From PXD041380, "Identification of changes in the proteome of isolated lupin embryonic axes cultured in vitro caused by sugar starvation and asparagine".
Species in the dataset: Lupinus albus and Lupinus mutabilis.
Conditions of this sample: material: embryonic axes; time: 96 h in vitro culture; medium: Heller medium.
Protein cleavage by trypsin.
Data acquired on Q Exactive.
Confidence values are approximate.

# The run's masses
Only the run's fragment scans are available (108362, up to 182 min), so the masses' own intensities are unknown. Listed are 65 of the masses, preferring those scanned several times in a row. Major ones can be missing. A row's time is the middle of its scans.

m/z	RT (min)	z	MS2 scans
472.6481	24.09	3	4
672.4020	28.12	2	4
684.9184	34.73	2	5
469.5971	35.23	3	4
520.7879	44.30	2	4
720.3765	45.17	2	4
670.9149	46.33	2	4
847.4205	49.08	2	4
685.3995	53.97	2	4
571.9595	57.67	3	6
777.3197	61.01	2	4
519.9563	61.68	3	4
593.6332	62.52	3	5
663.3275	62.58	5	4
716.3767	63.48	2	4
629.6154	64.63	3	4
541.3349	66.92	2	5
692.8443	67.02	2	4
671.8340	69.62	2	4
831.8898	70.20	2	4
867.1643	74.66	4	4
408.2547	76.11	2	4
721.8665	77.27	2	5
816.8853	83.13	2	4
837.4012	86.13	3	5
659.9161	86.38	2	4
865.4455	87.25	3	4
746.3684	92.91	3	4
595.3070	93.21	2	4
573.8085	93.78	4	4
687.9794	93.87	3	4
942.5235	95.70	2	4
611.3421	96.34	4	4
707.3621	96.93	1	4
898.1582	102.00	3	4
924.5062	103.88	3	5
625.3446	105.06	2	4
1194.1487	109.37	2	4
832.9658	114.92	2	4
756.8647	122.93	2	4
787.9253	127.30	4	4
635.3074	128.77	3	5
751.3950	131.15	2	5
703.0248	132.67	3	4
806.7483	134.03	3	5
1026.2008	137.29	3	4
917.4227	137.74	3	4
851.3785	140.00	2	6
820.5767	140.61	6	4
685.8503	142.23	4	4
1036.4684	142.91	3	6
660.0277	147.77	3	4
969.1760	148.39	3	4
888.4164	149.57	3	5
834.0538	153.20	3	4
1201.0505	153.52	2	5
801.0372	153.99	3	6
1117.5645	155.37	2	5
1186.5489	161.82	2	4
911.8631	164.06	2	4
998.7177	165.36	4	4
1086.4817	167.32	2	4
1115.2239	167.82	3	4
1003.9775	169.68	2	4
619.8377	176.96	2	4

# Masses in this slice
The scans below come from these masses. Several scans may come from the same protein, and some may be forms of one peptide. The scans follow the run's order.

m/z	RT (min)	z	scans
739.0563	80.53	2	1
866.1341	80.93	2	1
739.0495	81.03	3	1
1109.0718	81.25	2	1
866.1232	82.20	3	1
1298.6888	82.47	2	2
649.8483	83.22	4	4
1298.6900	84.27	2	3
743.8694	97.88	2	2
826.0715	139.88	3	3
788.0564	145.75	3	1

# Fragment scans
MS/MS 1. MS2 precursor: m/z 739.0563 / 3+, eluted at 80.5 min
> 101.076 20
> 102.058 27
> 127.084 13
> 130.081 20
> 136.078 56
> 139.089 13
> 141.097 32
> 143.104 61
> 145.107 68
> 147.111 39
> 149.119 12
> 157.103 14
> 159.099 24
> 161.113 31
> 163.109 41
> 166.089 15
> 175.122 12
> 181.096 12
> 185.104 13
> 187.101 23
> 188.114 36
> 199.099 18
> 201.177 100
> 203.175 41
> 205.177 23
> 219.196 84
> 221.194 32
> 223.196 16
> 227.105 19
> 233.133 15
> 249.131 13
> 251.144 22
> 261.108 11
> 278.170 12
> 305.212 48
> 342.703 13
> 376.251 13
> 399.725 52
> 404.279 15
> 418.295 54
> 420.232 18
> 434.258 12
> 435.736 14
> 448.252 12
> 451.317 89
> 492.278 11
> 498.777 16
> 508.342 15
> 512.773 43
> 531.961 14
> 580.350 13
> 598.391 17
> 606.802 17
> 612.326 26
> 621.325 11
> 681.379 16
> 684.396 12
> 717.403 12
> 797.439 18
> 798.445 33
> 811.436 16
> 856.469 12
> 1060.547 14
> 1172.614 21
Best hit: [+304.2054]-IHENPEMGFEEFK[+304.2054] (90%)
Fragment annotation:
y1 451.317
b1 418.295
b4^2+ 399.725
intact tag 305.212
b6^2+ 512.773
b4 798.445
y4-17^2+ 420.232
y2 598.391
b8^2+ 606.802
y6 1060.547
b3^2+ 342.703
b3 684.396
b5^2+ 448.252
y4 856.469

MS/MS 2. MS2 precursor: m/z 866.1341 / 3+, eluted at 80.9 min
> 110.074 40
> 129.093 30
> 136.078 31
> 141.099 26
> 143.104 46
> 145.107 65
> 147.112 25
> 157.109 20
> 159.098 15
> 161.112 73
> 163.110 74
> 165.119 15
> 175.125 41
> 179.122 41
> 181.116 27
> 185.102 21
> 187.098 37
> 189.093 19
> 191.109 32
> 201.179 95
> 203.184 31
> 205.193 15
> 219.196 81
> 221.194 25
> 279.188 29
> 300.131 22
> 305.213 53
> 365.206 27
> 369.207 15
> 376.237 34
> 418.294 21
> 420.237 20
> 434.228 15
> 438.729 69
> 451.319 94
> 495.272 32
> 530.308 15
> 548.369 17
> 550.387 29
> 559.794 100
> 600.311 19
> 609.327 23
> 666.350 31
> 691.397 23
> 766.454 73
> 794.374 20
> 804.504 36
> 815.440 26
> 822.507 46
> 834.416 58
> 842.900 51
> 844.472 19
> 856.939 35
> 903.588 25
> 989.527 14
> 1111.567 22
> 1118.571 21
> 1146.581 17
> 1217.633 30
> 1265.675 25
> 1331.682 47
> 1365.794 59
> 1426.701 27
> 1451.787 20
Best hit: [+304.2054]-GTHFEIEVNPSDTVSEVK[+304.2054] (90%)
Fragment annotation:
b7^2+ 559.794
y1 451.319
y4 766.454
b5^2+ 438.729
intact tag 305.213
b9 1331.682
immonium H 110.074
b6^2+ 495.272
b9^2+ 666.350
b8 1217.633
y2 550.387
b4-18^2+ 365.206
y9 1265.675
b8^2+ 609.327
b7 1118.571
b8-18^2+ 600.311
b6 989.527

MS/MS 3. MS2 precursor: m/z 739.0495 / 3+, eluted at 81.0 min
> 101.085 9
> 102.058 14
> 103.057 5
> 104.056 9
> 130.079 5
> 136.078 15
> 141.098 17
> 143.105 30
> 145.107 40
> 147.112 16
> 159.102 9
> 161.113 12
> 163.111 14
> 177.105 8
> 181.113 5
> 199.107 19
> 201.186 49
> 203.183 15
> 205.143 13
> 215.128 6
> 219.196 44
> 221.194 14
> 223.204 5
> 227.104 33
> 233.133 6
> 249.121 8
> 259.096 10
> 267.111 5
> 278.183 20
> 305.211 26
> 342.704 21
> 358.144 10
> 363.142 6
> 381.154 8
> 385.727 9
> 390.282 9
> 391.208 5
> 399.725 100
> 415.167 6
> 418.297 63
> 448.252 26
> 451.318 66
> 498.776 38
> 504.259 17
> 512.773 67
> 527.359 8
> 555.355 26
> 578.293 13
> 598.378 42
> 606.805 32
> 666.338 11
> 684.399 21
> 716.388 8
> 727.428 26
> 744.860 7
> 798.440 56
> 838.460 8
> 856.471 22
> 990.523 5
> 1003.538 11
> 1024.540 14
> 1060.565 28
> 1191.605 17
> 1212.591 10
The same precursor as scan 1. Shared peaks include scan 1's b4, b4^2+, b5^2+, b6^2+, b8^2+, y1, y4 and y6.
Best hit: [+304.2054]-IHENPEMGFEEFK[+304.2054] (99%)
Fragment annotation:
b4^2+ 399.725
b6^2+ 512.773
y1 451.318
b1 418.297
b4 798.440
PE internal 227.104
b8^2+ 606.805
y6 1060.565
intact tag 305.211
y3 727.428
b5^2+ 448.252
b2 555.355
y4 856.471
b3 684.399
b3^2+ 342.704
b2^2+ 278.183
PE-28 internal 199.107
b6-17^2+ 504.259
y7 1191.605
b6 1024.540
b7^2+ 578.293
y5 1003.538
b8 1212.591
PEM internal 358.144
HEN internal 381.154
y4-18 838.460
a2 527.359
b10^2+ 744.860
PEMG internal 415.167
HEN-18 internal 363.142
b4-17^2+ 391.208
HE internal 267.111

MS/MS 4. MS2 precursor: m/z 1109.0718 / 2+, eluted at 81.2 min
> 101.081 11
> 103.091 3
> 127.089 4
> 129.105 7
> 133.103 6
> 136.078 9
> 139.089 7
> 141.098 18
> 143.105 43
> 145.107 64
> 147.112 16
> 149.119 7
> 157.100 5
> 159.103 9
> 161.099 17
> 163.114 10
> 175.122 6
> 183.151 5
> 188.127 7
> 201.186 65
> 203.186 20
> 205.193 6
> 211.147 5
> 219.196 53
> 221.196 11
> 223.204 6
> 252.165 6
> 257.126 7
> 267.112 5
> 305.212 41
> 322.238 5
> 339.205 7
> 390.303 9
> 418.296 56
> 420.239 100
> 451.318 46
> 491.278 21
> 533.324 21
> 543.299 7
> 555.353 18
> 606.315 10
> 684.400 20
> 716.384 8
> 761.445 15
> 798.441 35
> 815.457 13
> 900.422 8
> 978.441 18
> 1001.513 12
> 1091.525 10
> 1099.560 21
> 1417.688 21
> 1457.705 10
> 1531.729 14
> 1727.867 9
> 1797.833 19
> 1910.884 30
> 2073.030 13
Best hit: [+304.2054]-IHENPEMGFEEFK[+304.2054] with an M+2 precursor (70%)
Fragment annotation:
b1 418.296
y1 451.318
intact tag 305.212
b4 798.441
y9 1417.688
precursor-17^2+ 1099.560
b3 684.400
y12 1797.833
b2 555.353
y10 1531.729
a1 390.303

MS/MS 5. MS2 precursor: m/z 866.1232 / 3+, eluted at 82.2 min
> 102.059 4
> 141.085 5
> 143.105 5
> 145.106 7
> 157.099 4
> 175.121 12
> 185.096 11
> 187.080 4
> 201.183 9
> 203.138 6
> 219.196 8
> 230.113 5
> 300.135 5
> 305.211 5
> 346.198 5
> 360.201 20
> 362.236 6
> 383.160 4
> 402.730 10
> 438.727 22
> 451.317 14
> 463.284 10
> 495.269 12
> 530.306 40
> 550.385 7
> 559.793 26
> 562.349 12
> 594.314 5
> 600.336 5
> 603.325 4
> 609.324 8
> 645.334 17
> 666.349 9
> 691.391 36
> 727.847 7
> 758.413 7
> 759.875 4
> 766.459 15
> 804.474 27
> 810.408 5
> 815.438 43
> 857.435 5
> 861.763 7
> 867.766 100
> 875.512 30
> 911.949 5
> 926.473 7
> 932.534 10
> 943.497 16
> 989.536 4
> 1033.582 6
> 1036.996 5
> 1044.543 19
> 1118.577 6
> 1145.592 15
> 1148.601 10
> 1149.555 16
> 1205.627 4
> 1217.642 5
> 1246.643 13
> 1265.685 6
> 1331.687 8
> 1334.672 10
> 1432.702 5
The same precursor as scan 2. Recurring here: that scan's b8, b8^2+, b9, b9^2+, y1, y2, y4 and y9.
Best hit: [+304.2054]-GTHFEIEVNPSDTVSEVK[+304.2054] (90%)
Fragment annotation:
b7^2+ 559.793
b5^2+ 438.727
y4 766.459
y1 451.317
b6^2+ 495.269
b2 463.284
b9^2+ 666.349
b9 1331.687
b8^2+ 609.324
y2 550.385
b7 1118.577
y9 1265.685
b1 362.236
b3 600.336
b8 1217.642
intact tag 305.211
b6 989.536

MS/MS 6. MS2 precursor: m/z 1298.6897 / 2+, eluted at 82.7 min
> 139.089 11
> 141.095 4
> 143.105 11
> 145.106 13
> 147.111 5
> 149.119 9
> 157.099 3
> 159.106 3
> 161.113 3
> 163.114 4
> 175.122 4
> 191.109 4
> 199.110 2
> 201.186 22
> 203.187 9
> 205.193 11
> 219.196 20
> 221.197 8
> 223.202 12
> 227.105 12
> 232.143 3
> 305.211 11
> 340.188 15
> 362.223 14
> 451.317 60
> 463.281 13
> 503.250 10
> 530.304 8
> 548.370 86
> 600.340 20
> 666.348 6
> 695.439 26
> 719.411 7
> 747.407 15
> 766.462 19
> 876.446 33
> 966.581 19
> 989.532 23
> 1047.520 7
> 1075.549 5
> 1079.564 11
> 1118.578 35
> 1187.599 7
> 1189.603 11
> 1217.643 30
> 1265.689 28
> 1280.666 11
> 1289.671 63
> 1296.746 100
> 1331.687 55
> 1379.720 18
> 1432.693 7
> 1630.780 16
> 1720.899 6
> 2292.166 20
The same neutral mass as scan 2, at another charge, but 2 min later. Recurring here: scan 2's b6, b7, b8, b9, b9^2+, y1, y4 and y9.
Best hit: [+304.2054]-GTHFEIEVNPSDTVSEVK[+304.2054] (99%)
Fragment annotation:
precursor-18^2+ 1289.671
y1 451.317
b9 1331.687
b7 1118.578
b5 876.446
b8 1217.643
y9 1265.689
b6 989.532
b3 600.340
y6 966.581
y4 766.462
y10 1379.720
b12 1630.780
b4 747.407
b2 463.281
intact tag 305.211
a4 719.411
b9^2+ 666.348

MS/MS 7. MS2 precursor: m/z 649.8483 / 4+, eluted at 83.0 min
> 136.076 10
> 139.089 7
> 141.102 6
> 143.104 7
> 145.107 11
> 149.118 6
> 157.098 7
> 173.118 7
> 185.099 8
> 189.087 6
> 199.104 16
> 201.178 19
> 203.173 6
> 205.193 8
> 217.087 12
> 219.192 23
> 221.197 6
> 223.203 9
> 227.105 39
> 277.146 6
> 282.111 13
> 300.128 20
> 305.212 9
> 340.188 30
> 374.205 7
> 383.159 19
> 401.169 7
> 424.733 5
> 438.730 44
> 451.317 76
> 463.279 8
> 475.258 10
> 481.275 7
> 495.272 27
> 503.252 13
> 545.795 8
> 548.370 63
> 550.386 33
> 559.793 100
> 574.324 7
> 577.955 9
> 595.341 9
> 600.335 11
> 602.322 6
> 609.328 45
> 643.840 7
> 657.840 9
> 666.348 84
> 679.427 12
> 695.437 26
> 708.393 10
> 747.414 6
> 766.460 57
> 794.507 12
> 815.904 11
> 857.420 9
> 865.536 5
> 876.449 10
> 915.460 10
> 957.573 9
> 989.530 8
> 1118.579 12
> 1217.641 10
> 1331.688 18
Same neutral mass as scan 6, in a different charge state and at about the same time. The peaks in common include scan 6's b5, b6, b7, b8, b9, b9^2+, y1 and y4.
Best hit: [+304.2054]-GTHFEIEVNPSDTVSEVK[+304.2054] (99%)
Fragment annotation:
b7^2+ 559.793
b9^2+ 666.348
y1 451.317
y4 766.460
b8^2+ 609.328
b5^2+ 438.730
y2 550.386
b6^2+ 495.272
b9 1331.688
y3 679.427
b7 1118.579
b12^2+ 815.904
b3 600.335
b5 876.449
b8 1217.641
b9-17^2+ 657.840
intact tag 305.212
b13-18^2+ 857.420
b6 989.530
b2 463.279
PSDT internal 401.169
b4^2+ 374.205
b4 747.414
y5 865.536

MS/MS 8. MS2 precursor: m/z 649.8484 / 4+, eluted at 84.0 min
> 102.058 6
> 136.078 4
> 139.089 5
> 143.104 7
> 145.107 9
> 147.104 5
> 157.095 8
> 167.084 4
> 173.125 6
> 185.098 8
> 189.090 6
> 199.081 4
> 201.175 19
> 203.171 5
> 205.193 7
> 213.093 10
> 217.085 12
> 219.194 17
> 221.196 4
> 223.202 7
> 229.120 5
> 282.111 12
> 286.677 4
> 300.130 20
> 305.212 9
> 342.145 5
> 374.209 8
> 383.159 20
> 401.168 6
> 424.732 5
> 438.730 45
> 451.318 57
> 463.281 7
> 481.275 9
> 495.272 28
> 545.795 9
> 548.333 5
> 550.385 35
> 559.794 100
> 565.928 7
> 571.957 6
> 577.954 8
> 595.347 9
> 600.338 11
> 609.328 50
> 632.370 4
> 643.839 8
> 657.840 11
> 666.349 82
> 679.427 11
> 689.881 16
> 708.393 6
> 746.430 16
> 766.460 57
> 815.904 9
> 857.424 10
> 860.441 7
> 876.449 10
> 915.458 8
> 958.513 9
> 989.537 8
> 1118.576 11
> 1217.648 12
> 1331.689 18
Same neutral mass as scan 6, in a different charge state. Shared peaks include that scan's b5, b6, b7, b8, b9, b9^2+, y1 and y4.
Best hit: [+304.2054]-GTHFEIEVNPSDTVSEVK[+304.2054] (99%)
Fragment annotation:
b7^2+ 559.794
b9^2+ 666.349
y1 451.318
y4 766.460
b8^2+ 609.328
b5^2+ 438.730
y2 550.385
b6^2+ 495.272
b9 1331.689
b8 1217.648
b3 600.338
b7 1118.576
b9-17^2+ 657.840
y3 679.427
b13-18^2+ 857.424
b5 876.449
b12^2+ 815.904
intact tag 305.212
b6 989.537
b4^2+ 374.209
b2 463.281
PSDT internal 401.168
EV internal 229.120

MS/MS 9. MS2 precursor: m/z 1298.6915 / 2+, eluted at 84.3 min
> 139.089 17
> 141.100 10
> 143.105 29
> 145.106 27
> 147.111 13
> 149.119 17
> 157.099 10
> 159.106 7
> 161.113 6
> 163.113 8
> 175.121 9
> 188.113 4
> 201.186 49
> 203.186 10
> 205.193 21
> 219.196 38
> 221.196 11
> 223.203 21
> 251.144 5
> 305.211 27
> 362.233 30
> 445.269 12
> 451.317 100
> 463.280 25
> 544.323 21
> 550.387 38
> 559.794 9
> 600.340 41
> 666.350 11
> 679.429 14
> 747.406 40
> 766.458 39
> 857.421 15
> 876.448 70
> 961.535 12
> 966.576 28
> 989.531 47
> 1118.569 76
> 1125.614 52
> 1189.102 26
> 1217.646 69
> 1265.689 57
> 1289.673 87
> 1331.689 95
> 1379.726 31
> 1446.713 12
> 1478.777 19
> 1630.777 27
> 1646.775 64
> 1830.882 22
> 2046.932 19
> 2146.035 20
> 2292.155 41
Same precursor as scan 6, but 2 min later. The peaks in common include that scan's b9, b9^2+, b12, y1, y4, y6, y9 and y10.
Best hit: [+304.2054]-GTHFEIEVNPSDTVSEVK[+304.2054] (99%)
Fragment annotation:
y1 451.317
b9 1331.689
precursor-18^2+ 1289.673
b7 1118.569
b5 876.448
b8 1217.646
y9 1265.689
b6 989.531
b3 600.340
b4 747.406
y4 766.458
y2 550.387
y10 1379.726
b1 362.233
y6 966.576
b12 1630.777
intact tag 305.211
b2 463.280
b14 1830.882
b17 2146.035
y11 1478.777
b13-18^2+ 857.421
y3 679.429
b2-18 445.269
a6 961.535
b9^2+ 666.350

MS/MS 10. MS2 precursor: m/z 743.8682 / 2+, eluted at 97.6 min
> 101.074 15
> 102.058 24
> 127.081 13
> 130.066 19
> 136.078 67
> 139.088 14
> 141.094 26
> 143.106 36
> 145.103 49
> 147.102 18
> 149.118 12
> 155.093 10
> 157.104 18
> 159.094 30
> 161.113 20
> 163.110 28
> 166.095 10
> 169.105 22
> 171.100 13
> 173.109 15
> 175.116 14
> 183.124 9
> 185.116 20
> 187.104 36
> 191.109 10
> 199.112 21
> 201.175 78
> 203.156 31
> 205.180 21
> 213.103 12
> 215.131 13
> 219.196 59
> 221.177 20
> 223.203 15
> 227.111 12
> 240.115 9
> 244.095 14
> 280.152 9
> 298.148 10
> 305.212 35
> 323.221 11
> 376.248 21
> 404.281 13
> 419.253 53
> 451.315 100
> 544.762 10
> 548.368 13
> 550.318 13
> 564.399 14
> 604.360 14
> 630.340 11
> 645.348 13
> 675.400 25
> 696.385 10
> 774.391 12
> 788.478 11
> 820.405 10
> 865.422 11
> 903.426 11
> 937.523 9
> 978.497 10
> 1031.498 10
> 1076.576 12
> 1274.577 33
Best hit: not identified

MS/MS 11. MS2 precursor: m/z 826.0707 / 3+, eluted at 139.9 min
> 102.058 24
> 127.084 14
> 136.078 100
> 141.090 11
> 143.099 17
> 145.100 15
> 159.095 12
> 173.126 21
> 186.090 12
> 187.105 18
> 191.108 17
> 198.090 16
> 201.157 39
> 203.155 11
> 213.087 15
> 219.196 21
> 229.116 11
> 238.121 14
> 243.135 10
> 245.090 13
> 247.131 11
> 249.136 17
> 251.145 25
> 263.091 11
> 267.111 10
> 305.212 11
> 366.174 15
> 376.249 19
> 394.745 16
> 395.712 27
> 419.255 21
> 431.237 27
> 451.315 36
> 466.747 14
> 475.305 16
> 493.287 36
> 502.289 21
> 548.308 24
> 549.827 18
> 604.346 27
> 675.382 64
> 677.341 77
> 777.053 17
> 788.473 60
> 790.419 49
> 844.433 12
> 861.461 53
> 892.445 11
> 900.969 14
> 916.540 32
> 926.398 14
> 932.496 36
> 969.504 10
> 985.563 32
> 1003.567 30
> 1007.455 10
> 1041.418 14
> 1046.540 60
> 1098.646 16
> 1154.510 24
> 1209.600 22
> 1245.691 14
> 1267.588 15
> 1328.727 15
Best hit: [+304.2054]-NEELAANYLLDHIHEFDE (99%)
Fragment annotation:
immonium Y 136.078
b3 677.341
b7 1046.540
b5 861.461
b4 790.419
b6 932.496
y9 1154.510
b8 1209.600
b1 419.255
LDH internal 366.174
y10 1267.588
y7 926.398
y8 1041.418
b13^2+ 900.969
b12^2+ 844.433
y2 263.091
intact tag 305.212
b14^2+ 969.504

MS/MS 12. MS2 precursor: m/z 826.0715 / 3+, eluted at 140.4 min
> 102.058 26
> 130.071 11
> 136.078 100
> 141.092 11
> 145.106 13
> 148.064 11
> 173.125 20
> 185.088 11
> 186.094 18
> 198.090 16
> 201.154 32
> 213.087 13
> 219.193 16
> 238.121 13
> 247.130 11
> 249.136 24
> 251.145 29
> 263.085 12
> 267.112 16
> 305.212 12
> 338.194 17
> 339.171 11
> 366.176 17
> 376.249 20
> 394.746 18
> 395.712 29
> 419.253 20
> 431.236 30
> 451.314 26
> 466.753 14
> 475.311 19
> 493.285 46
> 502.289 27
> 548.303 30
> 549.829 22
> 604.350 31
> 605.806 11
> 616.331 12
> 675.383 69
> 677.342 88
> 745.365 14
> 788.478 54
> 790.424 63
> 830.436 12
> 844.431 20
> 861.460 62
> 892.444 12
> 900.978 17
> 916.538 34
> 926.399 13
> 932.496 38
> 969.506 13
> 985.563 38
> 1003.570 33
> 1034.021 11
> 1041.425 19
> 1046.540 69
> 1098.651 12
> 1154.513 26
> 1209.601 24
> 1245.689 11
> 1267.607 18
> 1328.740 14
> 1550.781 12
The same precursor as scan 11. Recurring here: scan 11's b12^2+, b13^2+, b14^2+, y2, y7, y8, y9 and y10.
Best hit: [+304.2054]-NEELAANYLLDHIHEFDE (99%)
Fragment annotation:
immonium Y 136.078
b3 677.342
b7 1046.540
b4 790.424
b5 861.460
b6 932.496
b2 548.303
y9 1154.513
b8 1209.601
b12^2+ 844.431
b1 419.253
y8 1041.425
y10 1267.607
b13^2+ 900.978
LDH internal 366.176
y7 926.399
b14^2+ 969.506
intact tag 305.212
b11 1550.781
y2 263.085
b15^2+ 1034.021

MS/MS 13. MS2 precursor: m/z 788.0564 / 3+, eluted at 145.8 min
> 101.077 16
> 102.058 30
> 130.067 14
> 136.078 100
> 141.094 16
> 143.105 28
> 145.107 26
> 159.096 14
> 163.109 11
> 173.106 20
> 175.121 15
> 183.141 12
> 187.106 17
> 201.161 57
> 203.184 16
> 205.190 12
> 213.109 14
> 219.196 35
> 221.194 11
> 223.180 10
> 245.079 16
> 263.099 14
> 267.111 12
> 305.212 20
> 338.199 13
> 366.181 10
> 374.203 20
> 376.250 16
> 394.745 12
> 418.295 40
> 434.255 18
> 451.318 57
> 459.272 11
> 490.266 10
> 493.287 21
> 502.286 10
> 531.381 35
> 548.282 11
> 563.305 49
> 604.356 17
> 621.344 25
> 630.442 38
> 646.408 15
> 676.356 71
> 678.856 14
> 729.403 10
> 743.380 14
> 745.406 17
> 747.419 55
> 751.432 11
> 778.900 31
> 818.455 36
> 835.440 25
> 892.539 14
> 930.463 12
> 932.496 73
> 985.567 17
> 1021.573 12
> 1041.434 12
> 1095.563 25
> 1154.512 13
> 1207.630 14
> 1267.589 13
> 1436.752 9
Compared with scan 11, this peptide measures about 114.04 Da lighter. Recurring here: scan 11's y8, y9 and y10. Shifted by that mass: that scan's b3 to 563.305 (b2 here), b5 to 747.419 (b4 here), b6 to 818.455 (b5 here), b7 to 932.496 (b6 here), b8 to 1095.563 (b7 here).
Best hit: [+304.2054]-EELAANYLLDHIHEFDE (99%)
Fragment annotation:
immonium Y 136.078
b6 932.496
b4 747.419
b2 563.305
b5 818.455
b11-17^2+ 778.900
b12-17^2+ 835.440
b7 1095.563
intact tag 305.212
b1 434.255
y2-18 245.079
y9 1154.512
y10 1267.589
y8 1041.434
b4-18 729.403
b10 1436.752

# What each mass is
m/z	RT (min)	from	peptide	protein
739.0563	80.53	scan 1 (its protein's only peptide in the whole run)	[+304.2054]-IHENPEMGFEEFK[+304.2054]	Putative peptidase M20 (A0A6A4N7Y2) (rests on one peptide)
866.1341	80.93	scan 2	[+304.2054]-GTHFEIEVNPSDTVSEVK[+304.2054]	Ubiquitin receptor RAD23 (A0A6A4NU05)
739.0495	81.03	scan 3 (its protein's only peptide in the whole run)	[+304.2054]-IHENPEMGFEEFK[+304.2054]	Putative peptidase M20 (A0A6A4N7Y2) (rests on one peptide)
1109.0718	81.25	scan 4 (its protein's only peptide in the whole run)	[+304.2054]-IHENPEMGFEEFK[+304.2054] with an M+2 precursor (uncertain)	Putative peptidase M20 (A0A6A4N7Y2), if the peptide is right (rests on one peptide)
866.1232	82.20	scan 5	[+304.2054]-GTHFEIEVNPSDTVSEVK[+304.2054]	Ubiquitin receptor RAD23 (A0A6A4NU05)
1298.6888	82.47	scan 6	[+304.2054]-GTHFEIEVNPSDTVSEVK[+304.2054]	Ubiquitin receptor RAD23 (A0A6A4NU05)
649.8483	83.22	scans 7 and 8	[+304.2054]-GTHFEIEVNPSDTVSEVK[+304.2054]	Ubiquitin receptor RAD23 (A0A6A4NU05)
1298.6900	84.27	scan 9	[+304.2054]-GTHFEIEVNPSDTVSEVK[+304.2054]	Ubiquitin receptor RAD23 (A0A6A4NU05)
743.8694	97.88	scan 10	unlabelled	-
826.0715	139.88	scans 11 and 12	[+304.2054]-NEELAANYLLDHIHEFDE	Ubiquitin receptor RAD23 (A0A6A4NU05)
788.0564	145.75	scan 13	[+304.2054]-EELAANYLLDHIHEFDE	Ubiquitin receptor RAD23 (A0A6A4NU05)

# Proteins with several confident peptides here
- Scans 2, 5, 6, 7, 8, 9, 11, 12 and 13: 3 peptides of Ubiquitin receptor RAD23 (Lalb_Chr17g0342101, A0A6A4NU05, Lupinus albus). These scans cover residues 11-28 and 386-403 of its 403 residues.